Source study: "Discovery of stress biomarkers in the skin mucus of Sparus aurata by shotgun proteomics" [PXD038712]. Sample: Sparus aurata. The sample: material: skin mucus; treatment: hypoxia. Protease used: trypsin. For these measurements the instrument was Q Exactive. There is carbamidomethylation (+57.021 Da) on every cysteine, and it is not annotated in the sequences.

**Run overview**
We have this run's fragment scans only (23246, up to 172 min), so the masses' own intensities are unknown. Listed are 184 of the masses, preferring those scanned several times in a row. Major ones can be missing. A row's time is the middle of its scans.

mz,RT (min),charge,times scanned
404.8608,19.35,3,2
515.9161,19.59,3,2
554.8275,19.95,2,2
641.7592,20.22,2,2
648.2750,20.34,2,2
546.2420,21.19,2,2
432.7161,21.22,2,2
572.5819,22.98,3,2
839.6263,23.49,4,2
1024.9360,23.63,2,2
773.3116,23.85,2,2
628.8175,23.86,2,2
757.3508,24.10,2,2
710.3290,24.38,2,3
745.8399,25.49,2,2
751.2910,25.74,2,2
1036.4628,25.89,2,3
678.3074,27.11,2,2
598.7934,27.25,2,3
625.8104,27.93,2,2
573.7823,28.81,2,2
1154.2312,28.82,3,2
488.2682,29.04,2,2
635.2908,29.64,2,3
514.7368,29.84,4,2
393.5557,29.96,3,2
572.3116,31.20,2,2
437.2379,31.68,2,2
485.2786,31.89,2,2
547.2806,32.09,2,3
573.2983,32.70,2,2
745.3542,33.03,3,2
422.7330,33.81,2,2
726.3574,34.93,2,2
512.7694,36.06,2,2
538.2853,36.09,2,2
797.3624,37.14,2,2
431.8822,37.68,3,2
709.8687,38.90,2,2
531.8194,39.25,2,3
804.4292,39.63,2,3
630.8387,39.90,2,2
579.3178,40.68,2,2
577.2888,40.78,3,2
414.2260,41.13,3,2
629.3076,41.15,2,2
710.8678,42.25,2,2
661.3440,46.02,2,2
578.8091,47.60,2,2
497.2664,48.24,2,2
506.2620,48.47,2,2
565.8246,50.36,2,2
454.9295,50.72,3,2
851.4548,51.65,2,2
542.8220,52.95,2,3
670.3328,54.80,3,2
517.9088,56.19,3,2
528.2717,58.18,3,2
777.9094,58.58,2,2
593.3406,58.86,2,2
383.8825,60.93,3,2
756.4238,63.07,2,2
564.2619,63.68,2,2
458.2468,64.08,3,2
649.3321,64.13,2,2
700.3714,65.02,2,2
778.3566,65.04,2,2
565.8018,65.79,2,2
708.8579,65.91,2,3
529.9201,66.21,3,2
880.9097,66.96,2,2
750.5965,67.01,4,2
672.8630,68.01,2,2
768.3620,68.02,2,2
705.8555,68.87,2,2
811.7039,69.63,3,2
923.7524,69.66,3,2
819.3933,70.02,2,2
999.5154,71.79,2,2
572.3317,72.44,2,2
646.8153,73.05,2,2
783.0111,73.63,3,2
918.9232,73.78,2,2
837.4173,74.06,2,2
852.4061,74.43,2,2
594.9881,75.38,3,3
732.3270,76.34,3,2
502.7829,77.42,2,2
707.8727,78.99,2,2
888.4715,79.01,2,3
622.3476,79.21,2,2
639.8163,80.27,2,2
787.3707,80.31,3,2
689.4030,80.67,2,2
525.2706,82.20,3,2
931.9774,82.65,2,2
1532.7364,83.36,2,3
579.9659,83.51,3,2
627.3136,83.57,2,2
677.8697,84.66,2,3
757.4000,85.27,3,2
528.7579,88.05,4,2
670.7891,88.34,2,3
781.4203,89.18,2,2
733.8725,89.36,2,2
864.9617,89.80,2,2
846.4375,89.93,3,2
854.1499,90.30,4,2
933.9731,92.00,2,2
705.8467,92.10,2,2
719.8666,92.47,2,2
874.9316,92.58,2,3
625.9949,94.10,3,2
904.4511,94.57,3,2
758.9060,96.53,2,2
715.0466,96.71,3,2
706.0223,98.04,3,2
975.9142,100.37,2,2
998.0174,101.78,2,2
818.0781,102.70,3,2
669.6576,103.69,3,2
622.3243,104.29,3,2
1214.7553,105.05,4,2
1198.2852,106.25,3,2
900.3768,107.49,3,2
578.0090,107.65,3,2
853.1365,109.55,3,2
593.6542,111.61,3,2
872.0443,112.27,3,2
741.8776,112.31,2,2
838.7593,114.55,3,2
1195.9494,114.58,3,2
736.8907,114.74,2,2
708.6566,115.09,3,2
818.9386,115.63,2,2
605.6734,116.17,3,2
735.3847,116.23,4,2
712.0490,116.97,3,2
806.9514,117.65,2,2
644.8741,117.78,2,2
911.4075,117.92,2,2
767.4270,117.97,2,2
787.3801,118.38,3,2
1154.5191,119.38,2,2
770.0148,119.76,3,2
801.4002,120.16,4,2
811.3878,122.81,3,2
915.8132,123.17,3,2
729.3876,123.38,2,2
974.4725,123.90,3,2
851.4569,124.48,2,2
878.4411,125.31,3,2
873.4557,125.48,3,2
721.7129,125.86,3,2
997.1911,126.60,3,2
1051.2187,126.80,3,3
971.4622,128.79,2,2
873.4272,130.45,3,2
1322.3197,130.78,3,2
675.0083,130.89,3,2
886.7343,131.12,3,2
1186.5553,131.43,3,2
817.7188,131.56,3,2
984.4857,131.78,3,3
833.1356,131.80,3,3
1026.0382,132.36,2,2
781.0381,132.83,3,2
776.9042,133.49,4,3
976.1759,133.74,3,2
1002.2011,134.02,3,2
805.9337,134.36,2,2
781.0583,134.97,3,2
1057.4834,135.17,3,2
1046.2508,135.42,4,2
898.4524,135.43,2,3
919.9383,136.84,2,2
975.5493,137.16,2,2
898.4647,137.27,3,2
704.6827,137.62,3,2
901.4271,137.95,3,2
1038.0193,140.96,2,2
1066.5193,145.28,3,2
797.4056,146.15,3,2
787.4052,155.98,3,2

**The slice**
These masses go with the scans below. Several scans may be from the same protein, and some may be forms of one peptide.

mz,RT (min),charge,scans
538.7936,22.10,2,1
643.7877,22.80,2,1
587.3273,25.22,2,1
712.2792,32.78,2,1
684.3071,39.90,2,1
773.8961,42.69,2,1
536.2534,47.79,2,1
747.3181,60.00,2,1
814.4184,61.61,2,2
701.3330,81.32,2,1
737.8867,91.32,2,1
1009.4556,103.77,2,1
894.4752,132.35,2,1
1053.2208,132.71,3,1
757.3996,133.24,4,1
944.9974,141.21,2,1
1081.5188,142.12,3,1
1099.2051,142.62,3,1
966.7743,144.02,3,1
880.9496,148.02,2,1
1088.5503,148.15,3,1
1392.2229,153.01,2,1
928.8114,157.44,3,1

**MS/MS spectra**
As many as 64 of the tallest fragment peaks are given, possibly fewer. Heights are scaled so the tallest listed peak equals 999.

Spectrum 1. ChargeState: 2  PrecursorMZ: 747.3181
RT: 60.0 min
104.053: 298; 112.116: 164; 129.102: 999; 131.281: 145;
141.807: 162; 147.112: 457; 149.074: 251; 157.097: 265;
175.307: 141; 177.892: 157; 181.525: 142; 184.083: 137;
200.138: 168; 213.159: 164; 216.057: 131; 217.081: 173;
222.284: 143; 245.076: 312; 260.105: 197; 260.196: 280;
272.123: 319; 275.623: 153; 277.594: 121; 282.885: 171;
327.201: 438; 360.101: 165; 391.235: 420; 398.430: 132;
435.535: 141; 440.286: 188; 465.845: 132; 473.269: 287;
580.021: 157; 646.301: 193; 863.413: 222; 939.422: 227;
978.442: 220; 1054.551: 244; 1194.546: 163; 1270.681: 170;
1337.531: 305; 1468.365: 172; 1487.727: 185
Potential peptides:
  GVDEDDEEDVMLK, secure, 99%
Fragment assignments: 147.11 y(1), 260.20 y(2), 391.24 y(3), 863.41 y(7), 978.44 y(8), 1337.53 y(11), 157.10 b(2), 272.12 b(3), 129.10 a(2), 360.10 internal DED, 104.05 Imm-M

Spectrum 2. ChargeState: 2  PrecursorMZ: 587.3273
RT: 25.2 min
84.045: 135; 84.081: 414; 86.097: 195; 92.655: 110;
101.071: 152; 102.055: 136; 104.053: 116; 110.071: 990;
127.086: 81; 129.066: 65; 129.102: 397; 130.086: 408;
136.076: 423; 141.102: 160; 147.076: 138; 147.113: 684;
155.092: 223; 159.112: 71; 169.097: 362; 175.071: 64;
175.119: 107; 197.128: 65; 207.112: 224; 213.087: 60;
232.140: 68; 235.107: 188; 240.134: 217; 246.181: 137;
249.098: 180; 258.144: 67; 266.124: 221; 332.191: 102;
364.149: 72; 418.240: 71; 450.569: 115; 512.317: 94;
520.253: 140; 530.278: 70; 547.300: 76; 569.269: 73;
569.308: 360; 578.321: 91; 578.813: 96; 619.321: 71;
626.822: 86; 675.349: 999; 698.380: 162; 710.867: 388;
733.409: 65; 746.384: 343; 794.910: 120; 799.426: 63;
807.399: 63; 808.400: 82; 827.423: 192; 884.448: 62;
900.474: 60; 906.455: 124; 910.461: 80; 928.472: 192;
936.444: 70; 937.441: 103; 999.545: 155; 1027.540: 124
Potential peptides:
  RLLEGEETVK, secure, 99%
Fragment assignments: 147.11 y(1), 246.18 y(2), 512.32 b(4), 698.38 b(6), 827.42 b(7), 928.47 b(8), 1027.54 b(9), 129.10 y(1)-H2O, 130.09 y(1)-NH3, 910.46 b(8)-H2O, 799.43 a(7), 900.47 a(8), 999.55 a(9), 578.32 p-H2O²⁺, 578.81 p-NH3²⁺, 84.05 Imm-E-H2O, 84.08 Imm-K-NH3, 86.10 Imm-L/I, 102.06 Imm-E

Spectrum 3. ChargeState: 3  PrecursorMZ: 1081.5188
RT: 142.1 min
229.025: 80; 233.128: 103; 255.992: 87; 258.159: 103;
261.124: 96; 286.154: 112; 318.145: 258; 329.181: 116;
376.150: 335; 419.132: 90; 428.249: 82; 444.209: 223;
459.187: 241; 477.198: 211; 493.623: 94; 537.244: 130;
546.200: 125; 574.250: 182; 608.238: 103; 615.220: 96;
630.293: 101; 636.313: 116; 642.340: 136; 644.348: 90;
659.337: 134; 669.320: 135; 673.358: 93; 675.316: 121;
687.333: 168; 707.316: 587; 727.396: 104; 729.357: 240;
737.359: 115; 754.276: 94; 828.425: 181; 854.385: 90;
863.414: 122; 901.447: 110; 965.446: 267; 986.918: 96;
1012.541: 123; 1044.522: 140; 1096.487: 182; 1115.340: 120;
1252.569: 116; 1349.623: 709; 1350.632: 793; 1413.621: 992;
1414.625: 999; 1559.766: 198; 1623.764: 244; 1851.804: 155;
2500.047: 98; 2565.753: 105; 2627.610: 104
Potential peptides:
  WVDTQVVLAMPYDTPIPGYMNNTVNTM[Oxidation]R, probable, 90%
Fragment assignments: 537.24 y(4), 636.31 y(5), 737.36 y(6), 965.45 y(8), 1096.49 y(9), 1413.62 y(12), 707.32 y(12)²⁺, 1623.76 y(14), 286.15 b(2), 630.29 b(5), 729.36 b(6), 828.43 b(7), 1012.54 b(9), 673.36 y(6)-CH4SO, 901.45 y(8)-CH4SO, 1252.57 y(11)-CH4SO, 1349.62 y(12)-CH4SO, 675.32 y(12)-CH4SO²⁺, 1559.77 y(14)-CH4SO, 258.16 a(2), 318.15 internal PGY, 329.18 internal TQV, 376.15 internal PYD, 428.25 internal TQVV, 444.21 internal VDTQ, 477.20 internal PYDT, 574.25 internal PYDTP, 687.33 internal PYDTPI, 1350.63 y(12)-CH4SO 13C, 1414.63 y(12) 13C

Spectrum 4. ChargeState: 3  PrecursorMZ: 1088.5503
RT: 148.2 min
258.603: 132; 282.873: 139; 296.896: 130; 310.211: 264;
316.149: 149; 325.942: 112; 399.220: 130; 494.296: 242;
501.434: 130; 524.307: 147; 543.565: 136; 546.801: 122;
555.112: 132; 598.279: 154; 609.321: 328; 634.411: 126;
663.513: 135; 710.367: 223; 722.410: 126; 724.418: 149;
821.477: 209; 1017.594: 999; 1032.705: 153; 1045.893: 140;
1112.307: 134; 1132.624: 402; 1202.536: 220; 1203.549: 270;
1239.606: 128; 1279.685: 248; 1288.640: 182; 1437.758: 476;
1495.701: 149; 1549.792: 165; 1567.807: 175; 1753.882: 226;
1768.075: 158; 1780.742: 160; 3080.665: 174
Potential peptides:
  TDVNSVTNWNAPLVWEGTFDPVVIDAIYK, probable, 90%
Fragment assignments: 494.30 y(4), 609.32 y(5), 722.41 y(6), 821.48 y(7), 1017.59 y(9), 1132.62 y(10), 1279.69 y(11), 1437.76 y(13), 316.15 b(3), 1202.54 b(11), 710.37 y(13)-H2O²⁺, 1549.79 y(14)-NH3, 598.28 b(6)-H2O, 310.21 internal PLV, 399.22 internal VIDA, 524.31 internal PVVID, 1203.55 b(11) 13C

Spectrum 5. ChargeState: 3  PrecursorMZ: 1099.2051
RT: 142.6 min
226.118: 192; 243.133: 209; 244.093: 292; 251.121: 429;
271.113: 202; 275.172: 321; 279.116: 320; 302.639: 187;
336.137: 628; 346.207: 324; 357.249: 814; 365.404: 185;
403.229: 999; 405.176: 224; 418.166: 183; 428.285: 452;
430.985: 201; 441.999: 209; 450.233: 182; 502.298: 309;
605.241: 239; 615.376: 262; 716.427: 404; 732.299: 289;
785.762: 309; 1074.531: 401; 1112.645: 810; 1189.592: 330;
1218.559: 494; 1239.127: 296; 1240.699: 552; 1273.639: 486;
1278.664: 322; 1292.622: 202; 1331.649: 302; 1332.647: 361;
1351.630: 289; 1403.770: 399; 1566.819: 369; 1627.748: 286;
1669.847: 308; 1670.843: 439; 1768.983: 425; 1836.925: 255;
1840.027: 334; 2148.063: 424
Potential peptides: none found

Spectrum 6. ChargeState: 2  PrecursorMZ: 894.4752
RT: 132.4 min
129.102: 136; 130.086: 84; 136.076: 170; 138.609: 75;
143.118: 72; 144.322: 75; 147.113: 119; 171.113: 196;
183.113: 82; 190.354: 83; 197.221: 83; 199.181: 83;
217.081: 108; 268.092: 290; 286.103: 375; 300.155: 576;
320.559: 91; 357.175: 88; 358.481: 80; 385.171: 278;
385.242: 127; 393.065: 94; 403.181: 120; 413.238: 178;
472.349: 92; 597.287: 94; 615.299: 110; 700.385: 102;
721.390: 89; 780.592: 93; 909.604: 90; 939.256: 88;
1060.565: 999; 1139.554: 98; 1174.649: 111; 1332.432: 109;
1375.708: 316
Potential peptides:
  LGEISDIPLENLEFAK, probable, 90%
Fragment assignments: 147.11 y(1), 721.39 y(6), 1060.57 y(9), 1375.71 y(12), 171.11 b(2), 300.16 b(3), 413.24 b(4), 615.30 b(6), 129.10 y(1)-H2O, 130.09 y(1)-NH3, 597.29 b(6)-H2O, 143.12 a(2), 385.24 a(4), 357.18 internal LEN

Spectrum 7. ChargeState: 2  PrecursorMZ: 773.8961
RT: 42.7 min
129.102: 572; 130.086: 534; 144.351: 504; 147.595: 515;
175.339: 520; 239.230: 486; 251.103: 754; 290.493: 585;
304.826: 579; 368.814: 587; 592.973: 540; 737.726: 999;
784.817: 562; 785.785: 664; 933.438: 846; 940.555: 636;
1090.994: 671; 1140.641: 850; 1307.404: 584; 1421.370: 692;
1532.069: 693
Potential peptides:
  DYQAEVARPALEGK, uncertain, 60%
  anything else, uncertain, 40%
Fragment assignments: 940.56 y(9), 1140.64 y(11), 933.44 b(8), 129.10 y(1)-H2O, 130.09 y(1)-NH3, 251.10 a(2)

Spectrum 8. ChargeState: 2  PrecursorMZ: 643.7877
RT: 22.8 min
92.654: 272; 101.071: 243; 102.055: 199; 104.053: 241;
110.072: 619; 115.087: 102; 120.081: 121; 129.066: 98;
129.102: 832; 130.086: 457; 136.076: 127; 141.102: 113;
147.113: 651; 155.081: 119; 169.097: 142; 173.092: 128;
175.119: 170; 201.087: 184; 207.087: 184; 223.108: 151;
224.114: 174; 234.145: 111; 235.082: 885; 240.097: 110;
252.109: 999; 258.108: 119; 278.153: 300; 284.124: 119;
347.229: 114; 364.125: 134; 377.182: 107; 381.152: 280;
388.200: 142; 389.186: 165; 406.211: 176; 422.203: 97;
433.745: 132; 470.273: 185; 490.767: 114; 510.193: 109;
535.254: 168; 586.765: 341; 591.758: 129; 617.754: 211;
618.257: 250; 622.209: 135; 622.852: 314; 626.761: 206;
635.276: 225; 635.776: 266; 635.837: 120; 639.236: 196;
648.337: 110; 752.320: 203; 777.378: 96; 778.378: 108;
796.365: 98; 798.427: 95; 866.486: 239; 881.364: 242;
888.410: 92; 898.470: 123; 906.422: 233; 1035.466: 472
Potential peptides:
  NHEEELEQMK, secure, 99%
Fragment assignments: 147.11 y(1), 278.15 y(2), 406.21 y(3), 535.25 y(4), 648.34 y(5), 777.38 y(6), 906.42 y(7), 1035.47 y(8), 586.77 y(9)²⁺, 252.11 b(2), 381.15 b(3), 510.19 b(4), 639.24 b(5), 752.32 b(6), 881.36 b(7), 129.10 y(1)-H2O, 130.09 y(1)-NH3, 388.20 y(3)-H2O, 389.19 y(3)-NH3, 888.41 y(7)-H2O, 235.08 b(2)-NH3, 364.13 b(3)-NH3, 622.21 b(5)-NH3, 224.11 a(2), 635.28 p-NH3²⁺, 240.10 internal EQ-H2O, 258.11 internal EQ, 101.07 Imm-Q, 102.06 Imm-E, 104.05 Imm-M, 110.07 Imm-H, 635.78 p-NH3²⁺ 13C

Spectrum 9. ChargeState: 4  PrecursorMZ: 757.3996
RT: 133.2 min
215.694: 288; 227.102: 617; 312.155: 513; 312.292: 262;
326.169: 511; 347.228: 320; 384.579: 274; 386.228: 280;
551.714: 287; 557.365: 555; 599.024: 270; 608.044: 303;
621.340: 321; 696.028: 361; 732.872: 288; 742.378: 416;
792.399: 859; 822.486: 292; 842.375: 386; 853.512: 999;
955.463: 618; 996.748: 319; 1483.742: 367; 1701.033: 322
Potential peptides:
  HIADLAGNTELVLPVPAFNVIN[Deamidated]GGSHAGNK, uncertain, 40%
  HIADLAGNTELVLPVPAFNVINGGSHAGN[Deamidated]K, outside chance, 10%
  anything else, uncertain, 50%
Same sequence; the site is what is uncertain.
Fragment assignments, taking the likeliest candidate: 842.38 y(9), 955.46 y(10), 1483.74 y(15), 742.38 y(15)²⁺, 621.34 b(6), 792.40 b(8)

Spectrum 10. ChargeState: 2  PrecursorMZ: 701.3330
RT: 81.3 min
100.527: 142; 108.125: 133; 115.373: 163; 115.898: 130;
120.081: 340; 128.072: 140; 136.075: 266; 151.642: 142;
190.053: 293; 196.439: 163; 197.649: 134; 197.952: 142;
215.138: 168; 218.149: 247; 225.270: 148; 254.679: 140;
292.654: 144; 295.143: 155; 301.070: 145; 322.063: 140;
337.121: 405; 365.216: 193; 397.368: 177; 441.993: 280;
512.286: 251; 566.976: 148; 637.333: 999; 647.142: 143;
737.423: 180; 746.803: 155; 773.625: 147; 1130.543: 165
Potential peptides: none found

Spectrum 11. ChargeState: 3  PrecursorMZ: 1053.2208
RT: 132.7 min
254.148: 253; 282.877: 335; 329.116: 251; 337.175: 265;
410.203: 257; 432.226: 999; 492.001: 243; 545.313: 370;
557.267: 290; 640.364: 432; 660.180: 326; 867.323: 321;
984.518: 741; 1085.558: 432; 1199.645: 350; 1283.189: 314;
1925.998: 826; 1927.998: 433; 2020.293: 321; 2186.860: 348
Potential peptides:
  TGSFSLPVSVEKPPPSYSVLTPDVQLPGMK, uncertain, 60%
  anything else, uncertain, 40%
Fragment assignments: 432.23 y(4), 545.31 y(5), 984.52 y(9), 1085.56 y(10), 1926.00 y(18), 1283.19 y(24)²⁺, 640.36 y(12)-H2O²⁺

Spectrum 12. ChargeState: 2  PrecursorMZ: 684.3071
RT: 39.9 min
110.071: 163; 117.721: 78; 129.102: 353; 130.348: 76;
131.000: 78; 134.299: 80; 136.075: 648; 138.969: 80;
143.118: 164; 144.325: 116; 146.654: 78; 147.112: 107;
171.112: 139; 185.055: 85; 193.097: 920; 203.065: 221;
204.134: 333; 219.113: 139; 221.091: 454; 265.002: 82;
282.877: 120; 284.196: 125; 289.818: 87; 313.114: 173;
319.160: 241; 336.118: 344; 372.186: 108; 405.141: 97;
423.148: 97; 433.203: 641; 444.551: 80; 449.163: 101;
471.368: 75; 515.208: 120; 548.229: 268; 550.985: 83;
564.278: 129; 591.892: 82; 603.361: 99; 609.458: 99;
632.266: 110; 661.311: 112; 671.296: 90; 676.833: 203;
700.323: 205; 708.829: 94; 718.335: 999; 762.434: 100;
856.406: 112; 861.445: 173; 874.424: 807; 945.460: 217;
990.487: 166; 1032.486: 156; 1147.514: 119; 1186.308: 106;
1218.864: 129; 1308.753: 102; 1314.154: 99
Potential peptides: unassigned

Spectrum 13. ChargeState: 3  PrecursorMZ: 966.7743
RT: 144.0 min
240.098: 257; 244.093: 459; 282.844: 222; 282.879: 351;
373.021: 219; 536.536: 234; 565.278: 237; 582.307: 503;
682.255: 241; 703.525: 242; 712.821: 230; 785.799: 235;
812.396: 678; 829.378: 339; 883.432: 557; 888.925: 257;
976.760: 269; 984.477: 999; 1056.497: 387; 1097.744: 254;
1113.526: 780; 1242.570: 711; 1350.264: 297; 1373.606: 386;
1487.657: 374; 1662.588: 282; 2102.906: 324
Potential peptides:
  VGFFNQQYADQLNMEETATEYLMR, probable, 90%
Fragment assignments: 582.31 y(4), 812.40 y(6), 883.43 y(7), 984.48 y(8), 1113.53 y(9), 1242.57 y(10), 1373.61 y(11), 1487.66 y(12), 565.28 b(5), 244.09 internal DQ

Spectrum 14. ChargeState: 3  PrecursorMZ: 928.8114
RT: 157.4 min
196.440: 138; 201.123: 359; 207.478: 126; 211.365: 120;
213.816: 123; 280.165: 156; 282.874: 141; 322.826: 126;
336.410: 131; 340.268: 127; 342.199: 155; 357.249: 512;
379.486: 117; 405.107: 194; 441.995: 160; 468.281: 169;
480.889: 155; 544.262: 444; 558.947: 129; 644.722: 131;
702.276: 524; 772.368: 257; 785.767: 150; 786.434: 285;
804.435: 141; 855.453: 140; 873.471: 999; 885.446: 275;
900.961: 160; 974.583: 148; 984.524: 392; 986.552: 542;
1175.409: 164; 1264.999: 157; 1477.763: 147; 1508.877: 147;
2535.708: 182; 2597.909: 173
Potential peptides:
  N[Deamidated]LSDLIDLVPSLCEDLLSSVDQPLK, probable, 85%
  anything else, outside chance, 15%
Fragment assignments: 357.25 y(3), 786.43 y(7), 873.47 y(8), 986.55 y(9), 900.96 y(16)²⁺, 544.26 b(5), 772.37 b(7), 984.52 b(9), 468.28 y(4)-NH3, 855.45 y(8)-H2O, 201.12 a(2), 342.20 internal DLI, 405.11 internal CED, 702.28 internal PSLCED

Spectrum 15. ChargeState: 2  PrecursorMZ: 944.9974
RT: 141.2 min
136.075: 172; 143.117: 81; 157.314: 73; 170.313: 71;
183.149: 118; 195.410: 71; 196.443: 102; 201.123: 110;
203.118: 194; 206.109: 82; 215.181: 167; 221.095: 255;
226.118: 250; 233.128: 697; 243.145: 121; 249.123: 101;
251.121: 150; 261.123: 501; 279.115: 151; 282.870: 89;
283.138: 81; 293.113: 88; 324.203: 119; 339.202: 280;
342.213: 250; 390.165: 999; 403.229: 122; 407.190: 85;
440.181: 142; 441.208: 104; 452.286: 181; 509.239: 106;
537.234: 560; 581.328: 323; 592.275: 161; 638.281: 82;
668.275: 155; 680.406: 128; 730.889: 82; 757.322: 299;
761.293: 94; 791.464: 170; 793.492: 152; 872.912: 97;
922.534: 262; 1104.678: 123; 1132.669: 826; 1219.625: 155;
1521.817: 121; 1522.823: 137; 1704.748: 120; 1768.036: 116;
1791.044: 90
Potential peptides:
  KNVPQLLEPIPYEFMA, secure, 99%
Fragment assignments: 221.10 y(2), 757.32 y(6), 243.15 b(2), 342.21 b(3), 680.41 b(6), 793.49 b(7), 922.53 b(8), 1132.67 b(10), 1521.82 b(13), 226.12 b(2)-NH3, 324.20 b(3)-H2O, 1104.68 a(10), 339.20 internal PQL, 390.17 internal PYE, 440.18 internal YEF, 452.29 internal PQLL, 537.23 internal PYEF, 581.33 internal PQLLE, 668.28 internal PYEFM, 136.08 Imm-Y, 1522.82 b(13) 13C

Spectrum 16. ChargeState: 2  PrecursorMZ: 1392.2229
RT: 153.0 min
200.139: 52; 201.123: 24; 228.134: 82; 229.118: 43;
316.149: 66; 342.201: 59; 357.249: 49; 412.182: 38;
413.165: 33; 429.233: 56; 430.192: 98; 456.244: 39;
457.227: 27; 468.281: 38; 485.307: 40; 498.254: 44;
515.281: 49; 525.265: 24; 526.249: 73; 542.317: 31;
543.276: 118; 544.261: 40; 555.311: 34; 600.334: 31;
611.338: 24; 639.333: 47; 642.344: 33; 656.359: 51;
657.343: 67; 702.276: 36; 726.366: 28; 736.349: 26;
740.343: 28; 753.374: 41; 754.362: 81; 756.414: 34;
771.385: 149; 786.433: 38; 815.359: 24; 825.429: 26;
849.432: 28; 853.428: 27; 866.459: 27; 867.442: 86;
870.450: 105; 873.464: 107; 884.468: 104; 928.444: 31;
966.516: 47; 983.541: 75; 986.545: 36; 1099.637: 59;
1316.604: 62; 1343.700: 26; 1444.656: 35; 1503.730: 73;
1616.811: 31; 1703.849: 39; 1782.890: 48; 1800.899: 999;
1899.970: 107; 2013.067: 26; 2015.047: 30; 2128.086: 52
Against scan 14, this peptide measures about 0.98 Da lighter. Shared peaks include that scan's y(3), y(7), y(8) and y(9). Shifted by that mass: scan 14's b(5) to 543.28, b(7) to 771.39, b(9) to 983.54.
Potential peptides:
  NLSDLIDLVPSLCEDLLSSVDQPLK, secure, 99%
Fragment assignments: 357.25 y(3), 485.31 y(4), 600.33 y(5), 786.43 y(7), 873.46 y(8), 986.55 y(9), 1099.64 y(10), 1343.70 y(12), 1503.73 y(13), 1616.81 y(14), 1703.85 y(15), 1800.90 y(16), 1899.97 y(17), 2013.07 y(18), 2128.09 y(19), 228.13 b(2), 430.19 b(4), 543.28 b(5), 656.36 b(6), 771.39 b(7), 884.47 b(8), 983.54 b(9), 468.28 y(4)-NH3, 1782.89 y(16)-H2O, 412.18 b(4)-H2O, 413.17 b(4)-NH3, 525.27 b(5)-H2O, 526.25 b(5)-NH3, 639.33 b(6)-NH3, 753.37 b(7)-H2O, 754.36 b(7)-NH3, 866.46 b(8)-H2O, 867.44 b(8)-NH3, 966.52 b(9)-NH3, 200.14 a(2), 515.28 a(5), 201.12 internal LS, 229.12 internal DL, 316.15 internal LSD, 342.20 internal DLI, 429.23 internal LSDL, 457.23 internal DLID, 702.28 internal PSLCED

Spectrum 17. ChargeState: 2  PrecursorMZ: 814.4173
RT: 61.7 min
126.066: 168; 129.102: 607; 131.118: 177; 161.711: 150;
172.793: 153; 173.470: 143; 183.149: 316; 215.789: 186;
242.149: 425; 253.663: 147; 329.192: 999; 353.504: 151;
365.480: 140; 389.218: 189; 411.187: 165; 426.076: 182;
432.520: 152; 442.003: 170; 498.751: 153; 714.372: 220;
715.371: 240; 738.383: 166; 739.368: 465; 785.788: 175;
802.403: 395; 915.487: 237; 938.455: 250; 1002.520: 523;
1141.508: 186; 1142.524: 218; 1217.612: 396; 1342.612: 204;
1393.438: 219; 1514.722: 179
Potential peptides:
  AEPLSQSLSPVEGASR, probable, 90%
Fragment assignments: 715.37 y(7), 802.40 y(8), 915.49 y(9), 1002.52 y(10), 1217.61 y(12), 714.37 y(14)²⁺

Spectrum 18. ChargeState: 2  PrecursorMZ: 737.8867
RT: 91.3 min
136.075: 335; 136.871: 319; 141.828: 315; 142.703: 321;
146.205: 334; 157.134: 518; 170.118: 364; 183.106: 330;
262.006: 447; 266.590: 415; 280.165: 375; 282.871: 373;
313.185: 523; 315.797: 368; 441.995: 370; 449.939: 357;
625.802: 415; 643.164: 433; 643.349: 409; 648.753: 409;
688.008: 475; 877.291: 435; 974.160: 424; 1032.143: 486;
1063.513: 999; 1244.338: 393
Potential peptides:
  ALQVADFSGNPLSR, uncertain, 60%
  anything else, uncertain, 40%
Fragment assignments: 643.35 y(6), 1063.51 y(10), 313.19 b(3), 157.13 a(2)

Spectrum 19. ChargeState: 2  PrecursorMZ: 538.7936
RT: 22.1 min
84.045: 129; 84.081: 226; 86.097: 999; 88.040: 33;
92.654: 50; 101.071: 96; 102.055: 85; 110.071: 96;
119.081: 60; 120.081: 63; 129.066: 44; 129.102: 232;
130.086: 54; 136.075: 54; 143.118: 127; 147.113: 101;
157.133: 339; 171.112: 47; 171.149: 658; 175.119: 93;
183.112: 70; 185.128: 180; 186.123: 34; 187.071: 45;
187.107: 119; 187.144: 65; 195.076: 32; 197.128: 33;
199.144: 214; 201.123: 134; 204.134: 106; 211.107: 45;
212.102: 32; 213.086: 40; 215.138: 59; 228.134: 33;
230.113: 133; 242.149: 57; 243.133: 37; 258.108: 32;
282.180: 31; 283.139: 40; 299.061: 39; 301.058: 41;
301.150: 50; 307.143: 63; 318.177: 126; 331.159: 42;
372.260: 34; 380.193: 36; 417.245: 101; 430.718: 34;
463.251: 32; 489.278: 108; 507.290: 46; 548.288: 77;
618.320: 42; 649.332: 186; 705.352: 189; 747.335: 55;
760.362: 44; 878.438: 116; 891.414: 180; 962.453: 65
Potential peptides:
  VVTQTMVNGK, secure, 99%
Fragment assignments: 147.11 y(1), 204.13 y(2), 318.18 y(3), 417.25 y(4), 548.29 y(5), 649.33 y(6), 878.44 y(8), 199.14 b(2), 129.10 y(1)-H2O, 130.09 y(1)-NH3, 186.12 y(2)-H2O, 187.11 y(2)-NH3, 301.15 y(3)-NH3, 760.36 y(7)-NH3, 380.19 y(7)-H2O²⁺, 430.72 y(8)-H2O²⁺, 282.18 b(3)-H2O, 171.15 a(2), 331.16 internal TQT, 84.05 Imm-Q-NH3, 84.08 Imm-K-NH3, 101.07 Imm-Q

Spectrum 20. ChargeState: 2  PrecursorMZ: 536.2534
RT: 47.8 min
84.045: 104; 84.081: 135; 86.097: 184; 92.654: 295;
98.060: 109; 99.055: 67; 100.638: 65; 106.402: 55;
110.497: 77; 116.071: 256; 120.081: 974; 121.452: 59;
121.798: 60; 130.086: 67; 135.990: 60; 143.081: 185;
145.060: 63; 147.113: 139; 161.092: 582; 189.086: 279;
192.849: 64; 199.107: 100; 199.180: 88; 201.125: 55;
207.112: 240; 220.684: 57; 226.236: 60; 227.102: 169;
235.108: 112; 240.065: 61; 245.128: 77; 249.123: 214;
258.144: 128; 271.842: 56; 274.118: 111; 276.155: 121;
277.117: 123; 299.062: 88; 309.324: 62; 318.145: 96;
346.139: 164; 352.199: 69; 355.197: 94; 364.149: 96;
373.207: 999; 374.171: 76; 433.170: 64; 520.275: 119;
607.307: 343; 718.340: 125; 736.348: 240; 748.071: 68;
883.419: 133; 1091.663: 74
Potential peptides:
  TSFESFPEK, secure, 99%
Fragment assignments: 147.11 y(1), 276.16 y(2), 373.21 y(3), 520.28 y(4), 607.31 y(5), 736.35 y(6), 883.42 y(7), 189.09 b(2), 130.09 y(1)-NH3, 258.14 y(2)-H2O, 355.20 y(3)-H2O, 718.34 y(6)-H2O, 318.15 b(3)-H2O, 161.09 a(2), 199.11 internal PE-CO, 207.11 internal SF-CO, 227.10 internal PE, 235.11 internal SF, 245.13 internal FP, 249.12 internal FE-CO, 277.12 internal FE, 346.14 internal SFE-H2O, 364.15 internal SFE, 374.17 internal FPE, 84.05 Imm-E-H2O, 84.08 Imm-K-NH3, 120.08 Imm-F

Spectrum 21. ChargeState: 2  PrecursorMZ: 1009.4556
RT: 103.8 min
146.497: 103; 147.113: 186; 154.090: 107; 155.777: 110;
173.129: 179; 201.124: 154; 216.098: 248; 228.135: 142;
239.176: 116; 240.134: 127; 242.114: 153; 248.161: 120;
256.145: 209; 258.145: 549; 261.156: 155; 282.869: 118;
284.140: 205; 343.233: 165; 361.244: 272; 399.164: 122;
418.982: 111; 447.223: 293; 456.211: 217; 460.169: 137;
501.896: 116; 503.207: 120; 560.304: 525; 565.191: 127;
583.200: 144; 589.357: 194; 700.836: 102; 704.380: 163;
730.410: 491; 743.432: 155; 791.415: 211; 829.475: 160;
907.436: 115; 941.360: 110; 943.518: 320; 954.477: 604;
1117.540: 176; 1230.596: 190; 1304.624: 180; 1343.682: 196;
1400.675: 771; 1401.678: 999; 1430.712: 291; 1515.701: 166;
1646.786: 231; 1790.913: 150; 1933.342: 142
Potential peptides:
  GTTNEDPWYYSDEVLTK, secure, 99%
Fragment assignments: 147.11 y(1), 248.16 y(2), 361.24 y(3), 589.36 y(5), 704.38 y(6), 791.42 y(7), 954.48 y(8), 1117.54 y(9), 1400.68 y(11), 700.84 y(11)²⁺, 1515.70 y(12), 503.21 b(5), 343.23 y(3)-H2O, 242.11 b(3)-H2O, 399.16 internal DPW, 460.17 internal TNED, 1401.68 y(11) 13C
Apparently also in the isolation window: SLGLSESGEDVNVGILADGGK, charge 2, m/z 1009.01; its peaks: 201.12 b(2), 258.15 b(3), 261.16 y(3), 447.22 y(5), 560.30 y(6), 730.41 y(8), 829.48 y(9), 943.52 y(10), 1343.68 y(14), 1430.71 y(15), 1646.79 y(17)

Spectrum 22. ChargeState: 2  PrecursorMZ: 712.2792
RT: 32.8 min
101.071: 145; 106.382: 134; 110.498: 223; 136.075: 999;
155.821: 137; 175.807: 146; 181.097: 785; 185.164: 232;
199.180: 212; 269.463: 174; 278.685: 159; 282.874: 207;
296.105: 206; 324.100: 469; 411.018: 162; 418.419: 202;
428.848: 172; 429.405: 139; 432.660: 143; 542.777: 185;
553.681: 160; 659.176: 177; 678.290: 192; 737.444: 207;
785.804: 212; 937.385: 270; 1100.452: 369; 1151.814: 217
Potential peptides:
  YCYMQSEEDAK, probable, 90%
Fragment assignments: 678.29 y(6), 937.39 y(8), 1100.45 y(9), 324.10 b(2), 296.11 a(2), 101.07 Imm-Q, 136.08 Imm-Y

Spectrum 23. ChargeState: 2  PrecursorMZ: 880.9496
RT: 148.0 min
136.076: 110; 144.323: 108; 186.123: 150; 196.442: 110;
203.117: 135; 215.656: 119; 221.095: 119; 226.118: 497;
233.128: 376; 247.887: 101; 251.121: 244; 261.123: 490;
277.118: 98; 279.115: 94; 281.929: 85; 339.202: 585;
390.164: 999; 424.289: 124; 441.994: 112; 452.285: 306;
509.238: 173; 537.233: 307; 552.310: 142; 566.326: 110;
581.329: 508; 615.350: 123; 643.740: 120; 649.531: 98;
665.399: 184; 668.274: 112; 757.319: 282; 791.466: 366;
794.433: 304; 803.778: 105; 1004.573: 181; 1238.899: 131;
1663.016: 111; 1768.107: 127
Compared with scan 15, this peptide measures about 128.10 Da lighter. The peaks in common include scan 15's y(2) and y(6). Shifted by that mass: scan 15's b(6) to 552.31 (b(5) here), b(7) to 665.40 (b(6) here), b(8) to 794.43 (b(7) here), b(10) to 1004.57 (b(9) here).
Potential peptides:
  NVPQLLEPIPYEFMA, probable, 90%
Fragment assignments: 221.10 y(2), 757.32 y(6), 552.31 b(5), 665.40 b(6), 794.43 b(7), 1004.57 b(9), 186.12 a(2), 136.08 Imm-Y

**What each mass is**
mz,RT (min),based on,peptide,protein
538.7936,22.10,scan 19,VVTQTMVNGK,si:ch211-243g18.2
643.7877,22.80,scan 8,NHEEELEQMK,si:ch211-243g18.2
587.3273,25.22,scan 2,RLLEGEETVK,si:ch211-243g18.2
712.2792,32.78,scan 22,YCYMQSEEDAK,"Globoside alpha-1,3-N-acetylgalactosaminyltransferase 1-like (A0A671YBV5)"
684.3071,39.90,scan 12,unknown,-
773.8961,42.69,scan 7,DYQAEVARPALEGK (uncertain),"IFIH1, if the peptide is right"
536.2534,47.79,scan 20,TSFESFPEK,PYGL
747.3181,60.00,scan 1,GVDEDDEEDVMLK,ABCF1
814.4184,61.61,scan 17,AEPLSQSLSPVEGASR,SEPTIN9
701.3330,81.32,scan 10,unknown,-
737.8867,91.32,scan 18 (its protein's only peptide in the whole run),ALQVADFSGNPLSR (uncertain),"LRRC1, if the peptide is right (rests on one peptide)"
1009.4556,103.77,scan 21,GTTNEDPWYYSDEVLTK,a variant or close relative of B30.2/SPRY domain-containing protein (A0A671Y2X0)
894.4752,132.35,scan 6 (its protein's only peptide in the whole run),LGEISDIPLENLEFAK,USP47 (rests on one peptide)
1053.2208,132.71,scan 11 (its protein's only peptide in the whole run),TGSFSLPVSVEKPPPSYSVLTPDVQLPGMK (uncertain),"DOCK6, if the peptide is right (rests on one peptide)"
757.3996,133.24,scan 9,HIADLAGNTELVLPVPAFNVIN[Deamidated]GGSHAGNK (only a guess),"a variant or close relative of eno1b, if the peptide is right"
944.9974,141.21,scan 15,KNVPQLLEPIPYEFMA,RPL21
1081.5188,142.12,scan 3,WVDTQVVLAMPYDTPIPGYMNNTVNTM[Oxidation]R,PYGL
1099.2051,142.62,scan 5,unknown,-
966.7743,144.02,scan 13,VGFFNQQYADQLNMEETATEYLMR,ABCF1
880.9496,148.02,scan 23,NVPQLLEPIPYEFMA,RPL21
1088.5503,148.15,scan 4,TDVNSVTNWNAPLVWEGTFDPVVIDAIYK,"Globoside alpha-1,3-N-acetylgalactosaminyltransferase 1-like (A0A671YBV5)"
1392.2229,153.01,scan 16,NLSDLIDLVPSLCEDLLSSVDQPLK,CAPZB
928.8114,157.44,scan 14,N[Deamidated]LSDLIDLVPSLCEDLLSSVDQPLK,CAPZB

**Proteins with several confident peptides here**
- Scans 1 and 13: 2 peptides of ATP-binding cassette sub-family F member 1 (ABCF1, A0A671U290). These scans cover residues 76-88 and 696-719 of its 851 residues.
- Scans 2, 8 and 19: 3 peptides of Si:ch211-243g18.2 (si:ch211-243g18.2, A0A671XZM5). These scans cover residues 207-216, 375-384 and 404-413 of its 429 residues.
- Scans 3 and 20: 2 peptides of Alpha-1,4 glucan phosphorylase (PYGL, A0A671WEA0). These scans cover residues 216-243 and 323-331 of its 853 residues.
- Scans 4 and 22: 2 peptides of Globoside alpha-1,3-N-acetylgalactosaminyltransferase 1-like (LOC115580400, A0A671YBV5). These scans cover residues 101-129 and 302-312 of its 375 residues.
- Scans 15 and 23: 2 peptides of Large ribosomal subunit protein eL21 (RPL21, A0A671TYS8). These scans cover residues 145-160 of its 160 residues.